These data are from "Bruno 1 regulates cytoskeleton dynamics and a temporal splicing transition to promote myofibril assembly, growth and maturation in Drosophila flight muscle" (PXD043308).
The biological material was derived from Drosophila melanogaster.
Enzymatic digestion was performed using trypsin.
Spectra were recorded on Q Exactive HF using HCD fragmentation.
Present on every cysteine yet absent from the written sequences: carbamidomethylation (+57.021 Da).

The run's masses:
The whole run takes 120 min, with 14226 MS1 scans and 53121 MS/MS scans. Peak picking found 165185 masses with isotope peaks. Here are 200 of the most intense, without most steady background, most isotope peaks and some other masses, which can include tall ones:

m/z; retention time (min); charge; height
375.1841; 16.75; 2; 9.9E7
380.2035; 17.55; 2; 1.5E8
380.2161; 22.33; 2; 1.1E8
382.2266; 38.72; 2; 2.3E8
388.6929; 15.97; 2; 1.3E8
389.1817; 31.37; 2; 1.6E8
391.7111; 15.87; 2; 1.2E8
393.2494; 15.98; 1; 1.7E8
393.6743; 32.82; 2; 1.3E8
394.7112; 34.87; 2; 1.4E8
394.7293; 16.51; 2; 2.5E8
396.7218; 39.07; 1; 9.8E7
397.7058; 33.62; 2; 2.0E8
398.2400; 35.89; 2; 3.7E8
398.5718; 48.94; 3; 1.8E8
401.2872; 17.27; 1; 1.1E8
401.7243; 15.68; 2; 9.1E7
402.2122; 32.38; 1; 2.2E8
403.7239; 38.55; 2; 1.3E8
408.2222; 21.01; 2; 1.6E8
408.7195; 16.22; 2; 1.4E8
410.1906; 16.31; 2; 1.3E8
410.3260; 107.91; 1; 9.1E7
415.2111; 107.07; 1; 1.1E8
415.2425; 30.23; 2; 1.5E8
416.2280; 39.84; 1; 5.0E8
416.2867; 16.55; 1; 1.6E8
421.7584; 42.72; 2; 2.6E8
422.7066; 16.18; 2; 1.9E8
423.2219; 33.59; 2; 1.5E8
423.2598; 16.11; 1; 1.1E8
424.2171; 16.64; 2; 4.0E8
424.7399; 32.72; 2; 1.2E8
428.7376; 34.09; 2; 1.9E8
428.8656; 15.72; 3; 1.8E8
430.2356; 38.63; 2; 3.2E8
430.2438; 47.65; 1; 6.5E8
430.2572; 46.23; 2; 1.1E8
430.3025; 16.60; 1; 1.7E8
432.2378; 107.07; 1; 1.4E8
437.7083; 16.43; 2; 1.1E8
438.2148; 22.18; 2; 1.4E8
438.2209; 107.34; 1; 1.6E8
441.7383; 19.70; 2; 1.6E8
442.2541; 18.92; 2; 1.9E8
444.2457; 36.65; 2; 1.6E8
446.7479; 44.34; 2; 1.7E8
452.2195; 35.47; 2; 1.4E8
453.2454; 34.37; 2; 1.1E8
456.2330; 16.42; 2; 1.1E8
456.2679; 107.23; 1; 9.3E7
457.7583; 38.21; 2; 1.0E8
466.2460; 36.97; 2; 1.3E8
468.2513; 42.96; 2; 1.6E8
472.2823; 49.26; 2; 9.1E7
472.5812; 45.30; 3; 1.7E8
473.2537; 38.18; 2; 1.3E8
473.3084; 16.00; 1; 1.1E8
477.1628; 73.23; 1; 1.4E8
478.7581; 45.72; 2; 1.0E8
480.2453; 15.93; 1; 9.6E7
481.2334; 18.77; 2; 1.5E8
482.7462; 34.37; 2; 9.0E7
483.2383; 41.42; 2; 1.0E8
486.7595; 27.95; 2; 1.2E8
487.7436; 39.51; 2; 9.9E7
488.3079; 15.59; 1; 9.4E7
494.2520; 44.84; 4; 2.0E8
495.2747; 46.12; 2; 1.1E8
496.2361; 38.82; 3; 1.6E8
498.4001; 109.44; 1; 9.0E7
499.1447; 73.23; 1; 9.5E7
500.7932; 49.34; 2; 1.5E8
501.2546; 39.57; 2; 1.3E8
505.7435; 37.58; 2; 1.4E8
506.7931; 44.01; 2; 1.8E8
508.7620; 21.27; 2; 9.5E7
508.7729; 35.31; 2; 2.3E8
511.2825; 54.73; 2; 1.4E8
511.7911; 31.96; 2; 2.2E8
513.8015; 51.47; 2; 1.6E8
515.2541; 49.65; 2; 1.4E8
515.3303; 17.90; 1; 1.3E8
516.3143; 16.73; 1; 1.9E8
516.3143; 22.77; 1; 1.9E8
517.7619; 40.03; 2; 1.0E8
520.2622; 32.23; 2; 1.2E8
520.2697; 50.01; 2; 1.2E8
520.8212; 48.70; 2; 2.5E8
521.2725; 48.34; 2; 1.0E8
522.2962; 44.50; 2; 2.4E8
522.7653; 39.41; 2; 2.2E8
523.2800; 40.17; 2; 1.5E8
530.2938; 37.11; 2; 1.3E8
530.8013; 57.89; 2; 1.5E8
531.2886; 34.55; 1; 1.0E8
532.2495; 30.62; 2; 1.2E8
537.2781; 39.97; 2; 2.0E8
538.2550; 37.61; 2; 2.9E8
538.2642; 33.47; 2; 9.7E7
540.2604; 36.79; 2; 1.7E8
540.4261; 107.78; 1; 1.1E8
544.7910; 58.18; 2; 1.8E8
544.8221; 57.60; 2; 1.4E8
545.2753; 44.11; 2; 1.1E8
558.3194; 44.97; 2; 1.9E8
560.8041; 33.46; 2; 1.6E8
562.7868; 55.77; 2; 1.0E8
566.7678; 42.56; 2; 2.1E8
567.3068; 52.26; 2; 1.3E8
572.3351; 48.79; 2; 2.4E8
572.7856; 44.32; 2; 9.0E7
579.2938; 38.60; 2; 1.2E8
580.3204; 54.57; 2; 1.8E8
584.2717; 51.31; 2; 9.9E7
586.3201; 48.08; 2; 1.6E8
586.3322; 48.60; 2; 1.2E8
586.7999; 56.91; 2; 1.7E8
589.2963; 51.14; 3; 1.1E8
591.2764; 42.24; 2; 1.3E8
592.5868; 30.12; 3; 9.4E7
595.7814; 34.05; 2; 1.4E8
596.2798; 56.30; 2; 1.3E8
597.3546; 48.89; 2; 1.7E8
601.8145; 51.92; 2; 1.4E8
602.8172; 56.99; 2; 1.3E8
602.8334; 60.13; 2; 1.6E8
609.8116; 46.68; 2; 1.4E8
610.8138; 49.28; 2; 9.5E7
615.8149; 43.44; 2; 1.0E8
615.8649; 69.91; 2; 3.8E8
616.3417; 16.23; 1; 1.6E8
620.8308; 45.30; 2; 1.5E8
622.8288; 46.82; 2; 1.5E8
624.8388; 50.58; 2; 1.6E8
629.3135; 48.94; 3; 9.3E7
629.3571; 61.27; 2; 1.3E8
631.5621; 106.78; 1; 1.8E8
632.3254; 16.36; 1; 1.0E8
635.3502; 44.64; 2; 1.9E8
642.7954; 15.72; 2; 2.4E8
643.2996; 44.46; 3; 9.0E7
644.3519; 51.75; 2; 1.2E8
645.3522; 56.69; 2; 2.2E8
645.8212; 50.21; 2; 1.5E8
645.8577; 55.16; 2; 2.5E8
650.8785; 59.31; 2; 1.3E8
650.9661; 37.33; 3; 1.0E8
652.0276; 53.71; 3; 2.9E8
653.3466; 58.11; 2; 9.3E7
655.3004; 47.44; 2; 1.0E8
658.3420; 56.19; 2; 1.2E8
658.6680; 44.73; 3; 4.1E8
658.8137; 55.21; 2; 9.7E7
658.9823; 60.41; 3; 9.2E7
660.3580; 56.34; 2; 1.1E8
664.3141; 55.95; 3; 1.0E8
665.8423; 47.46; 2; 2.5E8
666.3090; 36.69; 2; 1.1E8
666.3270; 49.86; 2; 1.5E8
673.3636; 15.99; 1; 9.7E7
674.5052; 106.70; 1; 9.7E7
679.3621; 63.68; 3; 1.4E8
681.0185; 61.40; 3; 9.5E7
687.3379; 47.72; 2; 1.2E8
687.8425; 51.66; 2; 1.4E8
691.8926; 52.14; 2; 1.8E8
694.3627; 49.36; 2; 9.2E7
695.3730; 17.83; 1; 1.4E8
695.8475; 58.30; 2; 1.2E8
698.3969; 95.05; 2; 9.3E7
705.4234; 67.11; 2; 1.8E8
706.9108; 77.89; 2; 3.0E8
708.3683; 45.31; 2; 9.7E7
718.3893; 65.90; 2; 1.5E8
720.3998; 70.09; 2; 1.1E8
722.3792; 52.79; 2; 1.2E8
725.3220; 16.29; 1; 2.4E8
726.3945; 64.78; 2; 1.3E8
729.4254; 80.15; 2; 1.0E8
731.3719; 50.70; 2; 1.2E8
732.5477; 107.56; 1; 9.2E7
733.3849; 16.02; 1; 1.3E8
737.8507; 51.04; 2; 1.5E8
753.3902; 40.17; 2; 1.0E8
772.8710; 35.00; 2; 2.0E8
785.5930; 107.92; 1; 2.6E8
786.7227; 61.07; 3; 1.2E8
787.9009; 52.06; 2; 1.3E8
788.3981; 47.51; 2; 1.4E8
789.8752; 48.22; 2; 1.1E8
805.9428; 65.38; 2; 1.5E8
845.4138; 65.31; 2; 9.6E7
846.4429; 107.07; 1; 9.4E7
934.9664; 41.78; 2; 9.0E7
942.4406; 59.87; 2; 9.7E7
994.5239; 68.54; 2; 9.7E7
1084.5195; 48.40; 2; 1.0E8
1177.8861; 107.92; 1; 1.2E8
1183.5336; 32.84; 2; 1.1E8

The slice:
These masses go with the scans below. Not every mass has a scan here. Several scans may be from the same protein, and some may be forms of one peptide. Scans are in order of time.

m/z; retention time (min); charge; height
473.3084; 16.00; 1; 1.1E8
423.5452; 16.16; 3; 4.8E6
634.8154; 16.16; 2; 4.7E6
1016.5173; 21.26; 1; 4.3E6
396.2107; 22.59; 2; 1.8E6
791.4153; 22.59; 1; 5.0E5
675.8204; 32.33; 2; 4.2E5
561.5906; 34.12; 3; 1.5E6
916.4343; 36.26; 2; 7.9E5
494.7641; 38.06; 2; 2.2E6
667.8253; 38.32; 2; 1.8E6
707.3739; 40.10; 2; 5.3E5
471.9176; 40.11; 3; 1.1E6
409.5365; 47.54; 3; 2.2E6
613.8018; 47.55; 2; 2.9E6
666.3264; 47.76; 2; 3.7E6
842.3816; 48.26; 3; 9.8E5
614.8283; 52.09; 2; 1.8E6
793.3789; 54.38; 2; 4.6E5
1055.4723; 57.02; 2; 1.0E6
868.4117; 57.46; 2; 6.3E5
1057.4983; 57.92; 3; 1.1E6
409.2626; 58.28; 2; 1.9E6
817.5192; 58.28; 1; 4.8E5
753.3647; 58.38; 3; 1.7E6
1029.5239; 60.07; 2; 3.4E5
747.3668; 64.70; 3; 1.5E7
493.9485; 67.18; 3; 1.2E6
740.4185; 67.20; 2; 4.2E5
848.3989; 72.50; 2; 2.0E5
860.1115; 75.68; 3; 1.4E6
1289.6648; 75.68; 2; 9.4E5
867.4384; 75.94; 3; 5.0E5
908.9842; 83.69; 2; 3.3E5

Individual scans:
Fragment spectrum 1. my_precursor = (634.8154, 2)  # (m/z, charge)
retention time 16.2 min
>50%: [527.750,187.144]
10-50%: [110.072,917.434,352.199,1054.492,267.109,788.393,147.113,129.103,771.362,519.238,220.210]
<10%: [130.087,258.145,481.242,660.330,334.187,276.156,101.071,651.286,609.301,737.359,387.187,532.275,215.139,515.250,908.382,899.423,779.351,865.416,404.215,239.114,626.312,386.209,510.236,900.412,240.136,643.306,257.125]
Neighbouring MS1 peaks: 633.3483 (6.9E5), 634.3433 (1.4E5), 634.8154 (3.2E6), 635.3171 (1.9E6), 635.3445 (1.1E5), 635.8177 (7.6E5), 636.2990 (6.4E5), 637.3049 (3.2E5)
Possible identities:
- TIHEQQQQEK (99%)
Peak labels:
y8++: 527.75
a2: 187.14
imm H: 110.07
y7: 917.43
b3: 352.20
y8: 1054.49
int. HE: 267.11
y6: 788.39
y1: 147.11
y1-H2O: 129.10
y6-NH3: 771.36
y8-NH3++: 519.24
y1-NH3: 130.09
y2-H2O: 258.15
b4: 481.24
y5: 660.33
b3-H2O: 334.19
y2: 276.16
imm Q: 101.07
b5: 609.30
b6: 737.36
y3-NH3: 387.19
y4: 532.28
b2: 215.14
y4-NH3: 515.25
y7-H2O: 899.42
b7: 865.42
y3: 404.22
int. HE-CO: 239.11
y7-NH3: 900.41
y5-NH3: 643.31
int. QQ: 257.13

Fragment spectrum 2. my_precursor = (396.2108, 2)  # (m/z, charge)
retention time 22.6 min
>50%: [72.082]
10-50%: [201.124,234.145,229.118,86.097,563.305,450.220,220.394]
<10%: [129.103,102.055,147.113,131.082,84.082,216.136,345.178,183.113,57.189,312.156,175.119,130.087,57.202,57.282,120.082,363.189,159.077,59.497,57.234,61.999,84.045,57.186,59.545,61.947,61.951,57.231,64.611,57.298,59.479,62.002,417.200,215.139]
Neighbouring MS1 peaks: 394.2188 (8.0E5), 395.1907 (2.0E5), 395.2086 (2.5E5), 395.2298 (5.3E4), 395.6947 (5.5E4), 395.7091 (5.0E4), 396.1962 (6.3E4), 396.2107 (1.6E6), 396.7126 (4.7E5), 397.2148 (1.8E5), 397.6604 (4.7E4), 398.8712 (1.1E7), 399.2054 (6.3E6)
Possible identities:
- VELSESK (99%)
Peak labels:
imm V: 72.08
a2: 201.12
y2: 234.15
b2: 229.12
imm L/I: 86.10
y5: 563.31
y4: 450.22
y1-H2O: 129.10
imm E: 102.06
y1: 147.11
imm K-NH3: 84.08
y2-H2O: 216.14
y3-H2O: 345.18
y1-NH3: 130.09
y3: 363.19
imm E-H2O: 84.05
int. LSES: 417.20

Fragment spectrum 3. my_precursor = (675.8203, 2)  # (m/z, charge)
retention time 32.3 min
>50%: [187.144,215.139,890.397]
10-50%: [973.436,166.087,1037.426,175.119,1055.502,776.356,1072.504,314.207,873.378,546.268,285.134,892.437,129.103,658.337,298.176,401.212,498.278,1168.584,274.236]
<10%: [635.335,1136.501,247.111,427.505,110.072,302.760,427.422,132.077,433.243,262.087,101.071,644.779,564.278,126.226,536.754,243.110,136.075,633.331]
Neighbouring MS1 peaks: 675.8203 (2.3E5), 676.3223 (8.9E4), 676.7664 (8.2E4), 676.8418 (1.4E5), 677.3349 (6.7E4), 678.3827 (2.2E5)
Possible identities:
- TLVM[Oxidation]NTEENQR (99%)
Peak labels:
a2: 187.14
b2: 215.14
y7: 890.40
y8-CH4SO: 973.44
y8: 1037.43
y1: 175.12
y6: 776.36
y9-CH4SO: 1072.50
b3: 314.21
y7-NH3: 873.38
y4: 546.27
y9: 1136.50
int. VM[Oxidation]: 247.11
int. M[Oxidation]N: 262.09
imm Q: 101.07
int. NQ: 243.11

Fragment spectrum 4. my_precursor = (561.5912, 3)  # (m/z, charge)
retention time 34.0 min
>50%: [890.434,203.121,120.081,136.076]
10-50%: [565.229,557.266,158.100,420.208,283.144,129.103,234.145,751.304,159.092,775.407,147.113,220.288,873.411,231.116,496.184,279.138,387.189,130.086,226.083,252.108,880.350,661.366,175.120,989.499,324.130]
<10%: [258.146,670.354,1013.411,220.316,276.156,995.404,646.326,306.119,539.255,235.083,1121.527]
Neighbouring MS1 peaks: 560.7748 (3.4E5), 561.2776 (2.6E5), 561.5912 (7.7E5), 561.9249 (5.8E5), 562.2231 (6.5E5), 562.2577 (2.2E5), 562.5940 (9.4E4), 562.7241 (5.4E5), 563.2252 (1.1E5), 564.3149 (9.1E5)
Possible identities:
- FYNHNSSYIHGESK (90%)
Peak labels:
imm F: 120.08
imm Y: 136.08
y5: 557.27
y4: 420.21
a2: 283.14
y1-H2O: 129.10
y2: 234.15
y1: 147.11
y5++: 279.14
y1-NH3: 130.09
int. HGE: 324.13
y6: 670.35
b8: 1013.41
b8-H2O: 995.40
int. HGE-H2O: 306.12
y5-H2O: 539.26
y10: 1121.53

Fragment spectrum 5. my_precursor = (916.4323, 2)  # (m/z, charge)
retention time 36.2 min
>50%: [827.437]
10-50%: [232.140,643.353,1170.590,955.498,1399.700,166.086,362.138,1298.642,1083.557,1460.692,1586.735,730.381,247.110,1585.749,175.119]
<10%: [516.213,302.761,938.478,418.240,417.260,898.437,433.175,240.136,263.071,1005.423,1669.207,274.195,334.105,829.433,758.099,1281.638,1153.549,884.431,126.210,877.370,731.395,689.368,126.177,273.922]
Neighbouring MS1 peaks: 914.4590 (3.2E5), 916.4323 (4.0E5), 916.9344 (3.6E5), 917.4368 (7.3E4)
Possible identities:
- VM[Oxidation]DATQSQQPSPQSVGR (99%)
Peak labels:
y8: 827.44
y2: 232.14
y6: 643.35
y11: 1170.59
y9: 955.50
y13: 1399.70
b3: 362.14
y12: 1298.64
y10: 1083.56
y7: 730.38
b2: 247.11
y15: 1585.75
y1: 175.12
b5-H2O: 516.21
y9-NH3: 938.48
y4: 418.24
b4: 433.18
int. M[Oxidation]D: 263.07
b9: 1005.42
int. M[Oxidation]DA: 334.11
y11-NH3: 1153.55
parent-CH4SO++: 884.43
b8: 877.37

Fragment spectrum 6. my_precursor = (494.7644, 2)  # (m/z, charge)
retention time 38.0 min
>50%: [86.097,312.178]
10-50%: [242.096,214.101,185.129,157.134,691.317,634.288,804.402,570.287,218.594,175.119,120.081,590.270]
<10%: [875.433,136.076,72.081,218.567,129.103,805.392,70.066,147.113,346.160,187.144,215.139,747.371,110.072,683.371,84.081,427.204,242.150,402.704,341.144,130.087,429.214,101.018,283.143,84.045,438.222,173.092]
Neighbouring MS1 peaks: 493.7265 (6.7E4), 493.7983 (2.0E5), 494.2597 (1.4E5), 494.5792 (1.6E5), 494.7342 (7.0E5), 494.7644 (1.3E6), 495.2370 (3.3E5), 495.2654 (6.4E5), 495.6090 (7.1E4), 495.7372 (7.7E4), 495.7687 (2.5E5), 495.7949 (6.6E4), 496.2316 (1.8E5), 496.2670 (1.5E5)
Possible identities:
- IALTYDHR (99%)
Peak labels:
imm L/I: 86.10
y2: 312.18
b2: 185.13
a2: 157.13
y5: 691.32
y6: 804.40
y1: 175.12
y4: 590.27
y7: 875.43
imm Y: 136.08
y5++: 346.16
int. LT-CO: 187.14
int. LT: 215.14
imm H: 110.07
y3: 427.20
y6++: 402.70
y7-H2O++: 429.21
y7++: 438.22

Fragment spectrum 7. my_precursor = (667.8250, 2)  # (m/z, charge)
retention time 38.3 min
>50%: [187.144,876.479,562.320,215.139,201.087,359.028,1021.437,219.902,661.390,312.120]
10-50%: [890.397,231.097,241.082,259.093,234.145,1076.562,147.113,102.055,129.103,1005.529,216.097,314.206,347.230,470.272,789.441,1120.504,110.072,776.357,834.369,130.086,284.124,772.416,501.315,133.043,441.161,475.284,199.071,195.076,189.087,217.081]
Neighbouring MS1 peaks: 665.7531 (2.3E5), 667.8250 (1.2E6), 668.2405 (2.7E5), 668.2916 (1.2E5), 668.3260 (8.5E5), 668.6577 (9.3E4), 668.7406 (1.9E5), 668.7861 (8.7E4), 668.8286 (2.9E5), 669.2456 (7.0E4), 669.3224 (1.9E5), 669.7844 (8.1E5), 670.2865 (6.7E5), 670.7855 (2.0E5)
Compared with scan 3, this peptide measures about 15.99 Da lighter. The peaks in common include that scan's b2, b3, y6 and y7. Moved by the same mass: scan 3's y8 to 1021.44, y9 to 1120.50.
Possible identities:
- TLVMNTEENQR (90%)
Peak labels:
a2: 187.14
b2: 215.14
y8: 1021.44
y7: 890.40
imm E: 102.06
b3: 314.21
y9: 1120.50
y6: 776.36

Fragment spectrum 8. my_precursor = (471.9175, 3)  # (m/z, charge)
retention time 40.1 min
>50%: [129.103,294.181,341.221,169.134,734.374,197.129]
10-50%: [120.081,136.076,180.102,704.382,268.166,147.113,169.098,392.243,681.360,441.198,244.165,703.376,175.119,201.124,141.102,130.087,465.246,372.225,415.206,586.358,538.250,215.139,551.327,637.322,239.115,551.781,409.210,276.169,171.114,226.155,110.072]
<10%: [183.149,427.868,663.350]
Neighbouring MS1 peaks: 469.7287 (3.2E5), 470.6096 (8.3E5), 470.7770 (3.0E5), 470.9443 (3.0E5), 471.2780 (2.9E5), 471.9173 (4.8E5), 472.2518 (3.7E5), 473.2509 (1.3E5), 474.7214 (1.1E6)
Possible identities:
- QQKPPTPVEDFK (99%)
Peak labels:
y1-H2O: 129.10
y2: 294.18
y6: 734.37
imm F: 120.08
y1: 147.11
int. PVED: 441.20
y1-NH3: 130.09
b4-NH3: 465.25
y4: 538.25
y5: 637.32
b2-H2O: 239.12
b10-H2O++: 551.78
y3: 409.21
y2-H2O: 276.17
b6-NH3: 663.35

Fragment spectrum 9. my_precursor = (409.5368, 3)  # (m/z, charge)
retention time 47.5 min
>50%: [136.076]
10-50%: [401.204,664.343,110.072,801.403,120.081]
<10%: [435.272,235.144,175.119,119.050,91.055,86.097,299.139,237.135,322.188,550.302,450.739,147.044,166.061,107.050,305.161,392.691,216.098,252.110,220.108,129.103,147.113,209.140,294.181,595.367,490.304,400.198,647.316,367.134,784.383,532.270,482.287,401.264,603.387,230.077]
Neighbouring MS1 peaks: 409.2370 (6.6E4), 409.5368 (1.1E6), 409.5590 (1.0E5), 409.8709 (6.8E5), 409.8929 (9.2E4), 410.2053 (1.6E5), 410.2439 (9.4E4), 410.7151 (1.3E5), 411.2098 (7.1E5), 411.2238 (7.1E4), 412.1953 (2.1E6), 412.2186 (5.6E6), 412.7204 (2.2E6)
Possible identities:
- YYVHNDIFR (99%)
Peak labels:
imm Y: 136.08
y6++: 401.20
y5: 664.34
imm H: 110.07
y6: 801.40
imm F: 120.08
y3: 435.27
y1: 175.12
imm L/I: 86.10
a2: 299.14
int. VH: 237.14
y2: 322.19
y4: 550.30
y7++: 450.74
y2-NH3: 305.16
y6-NH3++: 392.69
int. HN: 252.11
int. VH-CO: 209.14
int. YVH: 400.20
y5-NH3: 647.32
int. HND: 367.13
y6-NH3: 784.38
y8++: 532.27
int. ND: 230.08

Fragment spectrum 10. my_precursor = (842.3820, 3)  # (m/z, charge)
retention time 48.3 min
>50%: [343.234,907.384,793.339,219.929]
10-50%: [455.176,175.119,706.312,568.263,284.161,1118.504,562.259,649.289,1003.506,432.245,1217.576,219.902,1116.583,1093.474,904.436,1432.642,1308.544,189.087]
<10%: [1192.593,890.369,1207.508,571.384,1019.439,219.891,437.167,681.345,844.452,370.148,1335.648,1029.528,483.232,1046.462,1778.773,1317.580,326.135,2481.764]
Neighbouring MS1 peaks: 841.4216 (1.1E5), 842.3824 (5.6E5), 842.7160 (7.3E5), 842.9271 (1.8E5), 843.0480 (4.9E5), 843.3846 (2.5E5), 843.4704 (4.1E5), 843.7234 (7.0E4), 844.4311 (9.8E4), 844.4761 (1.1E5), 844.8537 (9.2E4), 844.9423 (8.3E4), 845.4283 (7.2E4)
Possible identities:
- STIYTGSHDGVVTNWNSGSGTNDR (99%)
Peak labels:
y9: 907.38
y8: 793.34
y1: 175.12
y7: 706.31
b3-H2O: 284.16
b11: 1118.50
y5: 562.26
y6: 649.29
b12: 1217.58
y10: 1093.47
b14: 1432.64
y12: 1308.54
b2: 189.09
y9-NH3: 890.37
y11: 1207.51
b10: 1019.44

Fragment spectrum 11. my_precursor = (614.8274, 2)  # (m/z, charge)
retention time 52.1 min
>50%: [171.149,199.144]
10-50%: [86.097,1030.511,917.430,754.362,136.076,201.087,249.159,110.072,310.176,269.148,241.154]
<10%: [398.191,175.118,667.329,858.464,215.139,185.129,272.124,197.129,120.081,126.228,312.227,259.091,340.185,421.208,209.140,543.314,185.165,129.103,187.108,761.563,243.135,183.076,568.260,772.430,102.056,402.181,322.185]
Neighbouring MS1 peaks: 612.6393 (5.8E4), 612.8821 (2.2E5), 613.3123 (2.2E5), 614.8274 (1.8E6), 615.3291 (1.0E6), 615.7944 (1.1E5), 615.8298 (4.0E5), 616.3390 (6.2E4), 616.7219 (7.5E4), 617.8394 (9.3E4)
Possible identities:
- VVLYSVEEYK (99%)
Peak labels:
a2: 171.15
b2: 199.14
imm L/I: 86.10
y8: 1030.51
y7: 917.43
y6: 754.36
imm Y: 136.08
y2: 310.18
y5: 667.33
b3: 312.23
int. EE: 259.09
y3-H2O: 421.21
y1-H2O: 129.10
int. SV: 187.11
y4: 568.26
b7-H2O: 772.43
imm E: 102.06

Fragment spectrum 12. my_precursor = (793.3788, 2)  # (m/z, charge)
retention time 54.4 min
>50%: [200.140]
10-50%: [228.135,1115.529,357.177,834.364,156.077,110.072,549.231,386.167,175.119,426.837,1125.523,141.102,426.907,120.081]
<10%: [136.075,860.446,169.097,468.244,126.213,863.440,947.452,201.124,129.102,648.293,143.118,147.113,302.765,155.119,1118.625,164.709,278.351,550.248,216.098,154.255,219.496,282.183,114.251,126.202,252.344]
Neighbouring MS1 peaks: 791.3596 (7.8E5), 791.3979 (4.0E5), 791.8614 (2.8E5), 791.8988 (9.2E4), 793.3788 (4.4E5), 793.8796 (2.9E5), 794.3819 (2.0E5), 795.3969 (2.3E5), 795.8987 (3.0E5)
Possible identities:
- NIENPAIADVYTEH (99%)
Peak labels:
a2: 200.14
b2: 228.14
y10: 1115.53
b3: 357.18
y7: 834.36
y1: 156.08
imm H: 110.07
y4: 549.23
y3: 386.17
int. PA-CO: 141.10
imm Y: 136.08
int. PA: 169.10
int. PAIAD: 468.24
y8: 947.45
int. PAI: 282.18

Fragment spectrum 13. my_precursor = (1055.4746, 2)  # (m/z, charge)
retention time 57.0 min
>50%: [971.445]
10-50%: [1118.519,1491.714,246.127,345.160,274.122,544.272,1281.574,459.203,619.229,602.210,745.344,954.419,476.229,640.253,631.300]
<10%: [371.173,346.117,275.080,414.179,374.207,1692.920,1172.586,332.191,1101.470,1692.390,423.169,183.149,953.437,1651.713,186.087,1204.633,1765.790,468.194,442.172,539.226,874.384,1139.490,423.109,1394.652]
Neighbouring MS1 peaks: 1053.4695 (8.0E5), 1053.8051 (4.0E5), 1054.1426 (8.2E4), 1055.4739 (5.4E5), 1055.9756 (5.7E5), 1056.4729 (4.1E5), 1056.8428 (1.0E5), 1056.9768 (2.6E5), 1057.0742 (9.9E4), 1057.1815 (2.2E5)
Possible identities:
- CLANCPLYFPENSPDGQK (99%)
Peak labels:
y9: 971.45
y10: 1118.52
y13: 1491.71
a2: 246.13
b3: 345.16
b2: 274.12
y5: 544.27
y11: 1281.57
b4: 459.20
b5: 619.23
b5-NH3: 602.21
y7: 745.34
y9-NH3: 954.42
int. PENSPD: 640.25
y6: 631.30
int. CPL: 371.17
int. ANC: 346.12
int. NC: 275.08
int. PLY: 374.21
y3: 332.19
y10-NH3: 1101.47
y9-H2O: 953.44
y14: 1651.71
int. AN: 186.09
y15: 1765.79
b4-NH3: 442.17
y8: 874.38
b9: 1139.49
y12: 1394.65

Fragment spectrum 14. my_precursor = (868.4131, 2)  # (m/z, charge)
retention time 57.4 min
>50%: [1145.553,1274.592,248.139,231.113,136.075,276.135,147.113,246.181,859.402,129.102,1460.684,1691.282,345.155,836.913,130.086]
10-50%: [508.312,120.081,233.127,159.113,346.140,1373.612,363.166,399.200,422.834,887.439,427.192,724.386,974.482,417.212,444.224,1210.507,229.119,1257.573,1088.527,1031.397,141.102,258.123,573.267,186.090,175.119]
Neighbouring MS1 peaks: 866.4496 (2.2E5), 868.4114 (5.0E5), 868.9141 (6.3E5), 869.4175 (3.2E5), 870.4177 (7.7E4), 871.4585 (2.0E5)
Possible identities:
- QFSVEGNSYTDYVVK (99%)
Peak labels:
y10: 1145.55
y11: 1274.59
a2: 248.14
imm Y: 136.08
b2: 276.14
y1: 147.11
y2: 246.18
parent-H2O++: 859.40
y1-H2O: 129.10
y13: 1460.68
b3-H2O: 345.16
y1-NH3: 130.09
y4: 508.31
imm F: 120.08
b3-NH3: 346.14
b3: 363.17
y7: 887.44
y6: 724.39
y8: 974.48
y7++: 444.22
b11-H2O: 1210.51
int. VE: 229.12
y11-NH3: 1257.57
y9: 1088.53
b2-H2O: 258.12
y10++: 573.27

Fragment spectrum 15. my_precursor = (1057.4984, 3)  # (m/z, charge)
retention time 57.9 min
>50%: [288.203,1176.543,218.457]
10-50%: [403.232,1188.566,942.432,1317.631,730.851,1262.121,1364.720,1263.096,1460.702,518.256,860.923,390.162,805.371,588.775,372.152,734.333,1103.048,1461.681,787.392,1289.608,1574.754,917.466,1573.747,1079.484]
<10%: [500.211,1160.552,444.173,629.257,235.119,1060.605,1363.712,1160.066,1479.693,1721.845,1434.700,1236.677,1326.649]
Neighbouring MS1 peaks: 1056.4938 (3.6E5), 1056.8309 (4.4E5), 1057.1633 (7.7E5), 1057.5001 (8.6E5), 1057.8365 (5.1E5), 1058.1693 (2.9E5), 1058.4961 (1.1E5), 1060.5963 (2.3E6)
Possible identities:
- SSNTQQFGDNQQLFLGNIPHHASEDDLR selected as M+2 (95%)
Peak labels:
y2: 288.20
y10: 1176.54
y3: 403.23
y21++: 1188.57
y8: 942.43
y23-NH3++: 1317.63
y13++: 730.85
y22++: 1262.12
y13: 1460.70
y4: 518.26
y15++: 860.92
b4: 390.16
y7: 805.37
y10++: 588.78
b4-H2O: 372.15
y6: 734.33
y14++: 787.39
y11: 1289.61
y16++: 917.47
y9: 1079.48
b5-H2O: 500.21
b6-NH3: 629.26
int. PH: 235.12
y20++: 1160.07

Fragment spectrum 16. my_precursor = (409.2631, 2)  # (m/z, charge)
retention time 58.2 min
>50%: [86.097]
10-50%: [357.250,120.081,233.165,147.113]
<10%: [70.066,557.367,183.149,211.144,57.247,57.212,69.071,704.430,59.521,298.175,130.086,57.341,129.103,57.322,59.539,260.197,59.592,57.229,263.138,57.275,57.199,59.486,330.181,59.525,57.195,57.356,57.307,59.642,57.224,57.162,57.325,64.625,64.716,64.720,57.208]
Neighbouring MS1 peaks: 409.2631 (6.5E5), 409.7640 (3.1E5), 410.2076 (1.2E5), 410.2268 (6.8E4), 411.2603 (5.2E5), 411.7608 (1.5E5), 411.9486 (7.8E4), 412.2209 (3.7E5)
Possible identities:
- IFSLPIK (99%)
Peak labels:
imm L/I: 86.10
y3: 357.25
imm F: 120.08
a2: 233.17
y1: 147.11
imm P: 70.07
y5: 557.37
int. LP-CO: 183.15
int. LP: 211.14
y6: 704.43
int. SLP: 298.18
y1-NH3: 130.09
y1-H2O: 129.10
y2: 260.20
b3-H2O: 330.18

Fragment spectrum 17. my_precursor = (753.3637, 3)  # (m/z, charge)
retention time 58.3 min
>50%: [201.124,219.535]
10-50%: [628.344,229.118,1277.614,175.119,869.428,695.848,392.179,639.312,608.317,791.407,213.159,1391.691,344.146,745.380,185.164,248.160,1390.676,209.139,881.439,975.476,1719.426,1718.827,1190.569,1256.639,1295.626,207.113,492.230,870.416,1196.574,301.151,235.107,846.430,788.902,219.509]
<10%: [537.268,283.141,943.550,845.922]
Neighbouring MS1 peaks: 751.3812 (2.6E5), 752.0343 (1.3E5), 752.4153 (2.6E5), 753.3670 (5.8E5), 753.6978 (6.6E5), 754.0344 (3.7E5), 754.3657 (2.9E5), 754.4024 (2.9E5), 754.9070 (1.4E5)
Possible identities: no reliable match

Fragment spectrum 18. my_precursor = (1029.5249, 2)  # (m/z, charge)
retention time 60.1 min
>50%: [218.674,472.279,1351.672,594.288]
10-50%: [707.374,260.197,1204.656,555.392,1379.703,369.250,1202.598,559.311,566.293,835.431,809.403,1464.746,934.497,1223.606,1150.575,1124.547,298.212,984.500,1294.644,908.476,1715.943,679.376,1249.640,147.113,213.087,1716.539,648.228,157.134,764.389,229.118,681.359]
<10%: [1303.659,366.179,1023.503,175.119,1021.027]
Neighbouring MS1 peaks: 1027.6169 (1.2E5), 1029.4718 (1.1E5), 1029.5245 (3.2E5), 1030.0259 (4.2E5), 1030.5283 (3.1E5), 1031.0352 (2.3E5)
Possible identities:
- VELDHLGAVTDVSYSPDLK (99%)
Peak labels:
y4: 472.28
y13: 1351.67
b5: 594.29
b6: 707.37
y2: 260.20
y5: 559.31
a5: 566.29
b8: 835.43
y7: 809.40
y14: 1464.75
b9: 934.50
y11: 1223.61
b11: 1150.58
y10: 1124.55
y12: 1294.64
y8: 908.48
a6: 679.38
b12: 1249.64
y1: 147.11
int. PD: 213.09
b7: 764.39
b2: 229.12
int. LDH: 366.18
y9: 1023.50

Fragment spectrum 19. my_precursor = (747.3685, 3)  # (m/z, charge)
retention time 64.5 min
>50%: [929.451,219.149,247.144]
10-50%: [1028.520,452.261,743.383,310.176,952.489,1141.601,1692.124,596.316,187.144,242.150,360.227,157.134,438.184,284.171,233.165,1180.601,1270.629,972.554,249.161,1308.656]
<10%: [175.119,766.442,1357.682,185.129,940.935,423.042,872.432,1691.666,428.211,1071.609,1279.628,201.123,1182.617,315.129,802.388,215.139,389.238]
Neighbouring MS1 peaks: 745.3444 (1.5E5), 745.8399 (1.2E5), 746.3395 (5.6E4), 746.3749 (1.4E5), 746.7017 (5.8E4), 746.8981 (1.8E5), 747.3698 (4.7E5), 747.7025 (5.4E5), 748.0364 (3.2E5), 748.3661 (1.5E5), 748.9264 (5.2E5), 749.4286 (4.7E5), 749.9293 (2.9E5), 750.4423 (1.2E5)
Possible identities:
- VFLYDGTSSELVGEFGSPAHK (99%)
Peak labels:
y9: 929.45
a2: 219.15
b2: 247.14
y10: 1028.52
y4: 452.26
y7: 743.38
y11: 1141.60
y6: 596.32
b3: 360.23
y2: 284.17
y12: 1270.63
y13: 1357.68
y18++: 940.94
y8: 872.43

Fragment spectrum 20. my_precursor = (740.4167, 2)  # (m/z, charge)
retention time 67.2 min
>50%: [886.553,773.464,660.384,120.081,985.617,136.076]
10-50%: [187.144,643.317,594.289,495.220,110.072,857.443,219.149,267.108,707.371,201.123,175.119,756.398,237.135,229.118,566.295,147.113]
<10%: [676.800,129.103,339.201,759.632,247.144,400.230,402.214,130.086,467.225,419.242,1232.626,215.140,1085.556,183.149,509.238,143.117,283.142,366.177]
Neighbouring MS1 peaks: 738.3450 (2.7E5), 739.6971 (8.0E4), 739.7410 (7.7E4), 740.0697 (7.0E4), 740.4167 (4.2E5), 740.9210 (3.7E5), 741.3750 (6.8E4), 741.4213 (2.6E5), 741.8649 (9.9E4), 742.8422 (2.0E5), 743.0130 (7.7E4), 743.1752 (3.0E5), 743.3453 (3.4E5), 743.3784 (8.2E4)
Possible identities:
- IDEHVILGALPFR (99%)
Peak labels:
y8: 886.55
y7: 773.46
y6: 660.38
imm F: 120.08
y9: 985.62
b5: 594.29
b4: 495.22
imm H: 110.07
int. EH: 267.11
b6: 707.37
a2: 201.12
y1: 175.12
int. HV: 237.14
b2: 229.12
a5: 566.30
int. GALP: 339.20
y3-NH3: 402.21
a4: 467.23
y3: 419.24
int. EHV: 366.18
Further peaks fit a co-eluting peptide: VFFDITIGGEPAGR (2+, m/z 739.89): b2 247.14, y4 400.23, b4 509.24, y7 643.32, y8 756.40, y9 857.44, y11 1085.56, y12 1232.63

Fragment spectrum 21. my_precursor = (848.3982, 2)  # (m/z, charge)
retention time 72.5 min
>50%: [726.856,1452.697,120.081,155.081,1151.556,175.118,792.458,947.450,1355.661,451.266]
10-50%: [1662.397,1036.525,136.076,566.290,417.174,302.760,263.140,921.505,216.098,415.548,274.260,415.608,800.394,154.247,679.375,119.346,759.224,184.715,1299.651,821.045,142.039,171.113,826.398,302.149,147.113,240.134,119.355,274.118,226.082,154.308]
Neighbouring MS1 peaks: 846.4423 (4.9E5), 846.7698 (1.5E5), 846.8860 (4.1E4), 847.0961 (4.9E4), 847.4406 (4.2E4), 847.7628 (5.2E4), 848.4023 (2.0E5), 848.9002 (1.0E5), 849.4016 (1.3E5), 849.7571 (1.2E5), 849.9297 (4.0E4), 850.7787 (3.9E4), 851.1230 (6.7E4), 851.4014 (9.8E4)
Possible identities:
- NEPGFDDELLDYIR (99%)
Peak labels:
y12++: 726.86
y12: 1452.70
imm F: 120.08
int. PG: 155.08
y9: 1151.56
y1: 175.12
y6: 792.46
y3: 451.27
y8: 1036.53
imm Y: 136.08
y4: 566.29
int. PGFD: 417.17
y7: 921.51
a2: 216.10
y5: 679.38
int. PGF: 302.15
b2-H2O: 226.08

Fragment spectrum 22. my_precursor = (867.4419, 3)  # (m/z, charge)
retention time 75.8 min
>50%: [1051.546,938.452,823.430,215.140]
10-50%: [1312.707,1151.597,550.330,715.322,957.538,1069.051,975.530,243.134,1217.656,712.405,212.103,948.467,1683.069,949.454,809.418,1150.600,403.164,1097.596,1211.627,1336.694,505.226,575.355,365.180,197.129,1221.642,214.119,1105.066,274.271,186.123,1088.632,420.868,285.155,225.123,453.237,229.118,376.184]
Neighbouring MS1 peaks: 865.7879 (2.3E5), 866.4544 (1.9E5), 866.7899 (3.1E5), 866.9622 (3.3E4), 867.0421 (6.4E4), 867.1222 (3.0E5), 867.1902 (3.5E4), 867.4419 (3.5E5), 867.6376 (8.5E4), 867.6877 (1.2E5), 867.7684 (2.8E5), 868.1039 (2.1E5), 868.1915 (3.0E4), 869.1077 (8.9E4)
Possible identities:
- ASAYALQDQPVVNAVIDGTDIVYR and a sodium ion in place of a proton (+21.982 Da), position not fixed by the fragments (40%)
Peak labels:
y9: 1051.55
y8: 938.45
y7: 823.43
y10 M+1: 1151.60
y4: 550.33
y19++: 1069.05
b3-H2O: 212.10
y17++: 948.47
y10: 1150.60
y11: 1221.64
int. VNA: 285.16

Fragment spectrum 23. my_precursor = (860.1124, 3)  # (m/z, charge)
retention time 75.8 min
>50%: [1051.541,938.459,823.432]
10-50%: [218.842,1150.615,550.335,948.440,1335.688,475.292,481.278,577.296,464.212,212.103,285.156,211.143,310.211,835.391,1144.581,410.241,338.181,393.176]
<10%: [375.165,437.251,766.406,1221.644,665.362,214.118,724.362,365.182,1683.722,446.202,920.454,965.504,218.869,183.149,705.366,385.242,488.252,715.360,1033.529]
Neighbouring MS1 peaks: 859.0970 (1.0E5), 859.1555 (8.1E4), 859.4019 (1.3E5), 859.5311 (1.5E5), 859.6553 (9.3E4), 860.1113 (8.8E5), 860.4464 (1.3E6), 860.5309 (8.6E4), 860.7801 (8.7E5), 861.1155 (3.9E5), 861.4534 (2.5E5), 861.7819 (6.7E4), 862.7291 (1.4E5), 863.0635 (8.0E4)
Possible identities:
- ASAYALQDQPVVNAVIDGTDIVYR (99%)
Peak labels:
y9: 1051.54
y8: 938.46
y7: 823.43
y10: 1150.62
y4: 550.34
b9: 948.44
y12: 1335.69
int. PVVNA: 481.28
b6: 577.30
b5: 464.21
b3-H2O: 212.10
int. VNA: 285.16
int. PVVN: 410.24
y2: 338.18
b4: 393.18
b4-H2O: 375.17
y3: 437.25
y6: 766.41
y11: 1221.64
y5: 665.36
int. VN: 214.12
a4: 365.18
b5-H2O: 446.20
y8-H2O: 920.45
b7: 705.37
y9-H2O: 1033.53

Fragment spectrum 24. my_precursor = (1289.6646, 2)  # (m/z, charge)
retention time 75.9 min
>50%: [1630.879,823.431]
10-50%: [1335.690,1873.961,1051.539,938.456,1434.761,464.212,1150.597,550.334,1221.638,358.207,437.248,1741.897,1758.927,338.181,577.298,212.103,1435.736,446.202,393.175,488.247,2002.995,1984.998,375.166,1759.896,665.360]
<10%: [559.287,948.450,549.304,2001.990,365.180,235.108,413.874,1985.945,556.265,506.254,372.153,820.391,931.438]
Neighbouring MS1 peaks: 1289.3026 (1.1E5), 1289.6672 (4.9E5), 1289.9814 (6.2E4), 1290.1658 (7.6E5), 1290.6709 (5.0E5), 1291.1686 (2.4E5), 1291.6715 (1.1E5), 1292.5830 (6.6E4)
Same neutral mass as scan 23, at another charge and at about the same time. Shared peaks include scan 23's y4, y5, y7, y8, y9, y10, y11 and y12.
Possible identities:
- ASAYALQDQPVVNAVIDGTDIVYR (99%)
Peak labels:
y15: 1630.88
y7: 823.43
y12: 1335.69
y17: 1873.96
y9: 1051.54
y8: 938.46
y13: 1434.76
b5: 464.21
y10: 1150.60
y4: 550.33
y11: 1221.64
y3: 437.25
y16-NH3: 1741.90
y16: 1758.93
y2: 338.18
b6: 577.30
b3-H2O: 212.10
b5-H2O: 446.20
b4: 393.18
y18 M+1: 2003.00
y18-NH3: 1985.00
b4-H2O: 375.17
y5: 665.36
b6-H2O: 559.29
b9: 948.45
a6: 549.30
y18: 2001.99
a4: 365.18
int. AY: 235.11
int. QDQ: 372.15
b8: 820.39

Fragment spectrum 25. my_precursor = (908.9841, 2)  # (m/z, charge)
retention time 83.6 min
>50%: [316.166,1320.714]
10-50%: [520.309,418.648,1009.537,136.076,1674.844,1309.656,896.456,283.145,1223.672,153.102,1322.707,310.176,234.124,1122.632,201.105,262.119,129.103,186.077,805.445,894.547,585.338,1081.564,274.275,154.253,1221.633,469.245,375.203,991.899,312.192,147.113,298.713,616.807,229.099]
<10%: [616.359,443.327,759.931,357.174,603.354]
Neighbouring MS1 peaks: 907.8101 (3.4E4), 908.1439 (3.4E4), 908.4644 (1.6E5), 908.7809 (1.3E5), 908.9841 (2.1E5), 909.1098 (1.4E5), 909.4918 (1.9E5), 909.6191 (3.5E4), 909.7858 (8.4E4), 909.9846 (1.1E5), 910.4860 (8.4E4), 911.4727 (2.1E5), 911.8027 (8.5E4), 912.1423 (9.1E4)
Possible identities:
- VSFYPTLLYNVLMEK (90%)
Peak labels:
b3-H2O: 316.17
y11: 1320.71
y8: 1009.54
imm Y: 136.08
y7: 896.46
y10: 1223.67
y9: 1122.63
y1-H2O: 129.10
int. PTL: 312.19
y1: 147.11

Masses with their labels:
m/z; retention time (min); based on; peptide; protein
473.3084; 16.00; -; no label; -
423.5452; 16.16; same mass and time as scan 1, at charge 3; TIHEQQQQEK; rin
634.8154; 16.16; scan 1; TIHEQQQQEK; rin
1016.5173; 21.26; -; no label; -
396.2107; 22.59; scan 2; VELSESK; Tm1-RA
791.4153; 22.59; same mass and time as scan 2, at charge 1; VELSESK; Tm1-RA
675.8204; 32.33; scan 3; TLVM[Oxidation]NTEENQR; FI18012p1 (E1JGK3)
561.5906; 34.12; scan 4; FYNHNSSYIHGESK; rin
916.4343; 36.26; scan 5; VM[Oxidation]DATQSQQPSPQSVGR; rin
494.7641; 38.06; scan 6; IALTYDHR; Dlst
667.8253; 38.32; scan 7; TLVMNTEENQR; FI18012p1 (E1JGK3)
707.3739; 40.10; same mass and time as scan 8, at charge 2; QQKPPTPVEDFK; rin
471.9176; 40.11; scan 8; QQKPPTPVEDFK; rin
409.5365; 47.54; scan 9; YYVHNDIFR; rin
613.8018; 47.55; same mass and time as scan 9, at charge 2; YYVHNDIFR; rin
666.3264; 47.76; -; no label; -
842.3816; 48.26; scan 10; STIYTGSHDGVVTNWNSGSGTNDR; flr
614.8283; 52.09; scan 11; VVLYSVEEYK; flr
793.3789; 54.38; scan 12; NIENPAIADVYTEH; flr
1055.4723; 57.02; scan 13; CLANCPLYFPENSPDGQK; rin
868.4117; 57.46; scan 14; QFSVEGNSYTDYVVK; flr
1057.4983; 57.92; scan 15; SSNTQQFGDNQQLFLGNIPHHASEDDLR selected as M+2; rin
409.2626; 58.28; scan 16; IFSLPIK; flr
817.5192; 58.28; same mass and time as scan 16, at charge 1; IFSLPIK; flr
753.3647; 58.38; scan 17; no label; -
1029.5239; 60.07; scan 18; VELDHLGAVTDVSYSPDLK; flr
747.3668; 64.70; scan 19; VFLYDGTSSELVGEFGSPAHK; flr
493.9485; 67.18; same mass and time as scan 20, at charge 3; IDEHVILGALPFR; PTPMT1
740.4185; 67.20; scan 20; IDEHVILGALPFR; PTPMT1
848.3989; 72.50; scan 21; NEPGFDDELLDYIR; a variant or close relative of FI18012p1 (E1JGK3)
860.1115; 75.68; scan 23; ASAYALQDQPVVNAVIDGTDIVYR; Dlst
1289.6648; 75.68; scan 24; ASAYALQDQPVVNAVIDGTDIVYR; Dlst
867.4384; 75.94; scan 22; ASAYALQDQPVVNAVIDGTDIVYR + a sodium ion in place of a proton (+21.982 Da) (site open) (only a guess); Dlst, if the peptide is right
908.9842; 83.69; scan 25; VSFYPTLLYNVLMEK; PTPMT1

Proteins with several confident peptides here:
- Scans 1, 4, 5, 8, 9, 13 and 15: 7 peptides of Rasputin (rin, Q9NH72). These scans cover residues 2-18, 38-51, 120-128, 350-371, 483-510 and 556-573 of its 690 residues.
- Scans 3, 7 and 21: 2 peptides of FI18012p1 (Dmel\CG4984, E1JGK3) or of its close relatives.
- Scans 6, 23 and 24: 2 peptides of Dihydrolipoyllysine-residue succinyltransferase component of 2-oxoglutarate dehydrogenase complex, mitochondrial (Dlst, Q9VGQ1). These scans cover residues 304-327 and 433-440 of its 468 residues. Scan 22 may belong here too.
- Scans 10, 11, 12, 14, 16, 18 and 19: 7 peptides of Actin-interacting protein 1 (flr, Q9VU68). These scans cover residues 50-63, 219-239, 338-361, 392-406, 440-446, 484-502 and 513-522 of its 608 residues.
- Scans 20 and 25: 2 peptides of Phosphatidylglycerophosphatase and protein-tyrosine phosphatase 1 (PTPMT1, Q86BN8). These scans cover residues 11-25 and 35-47 of its 200 residues.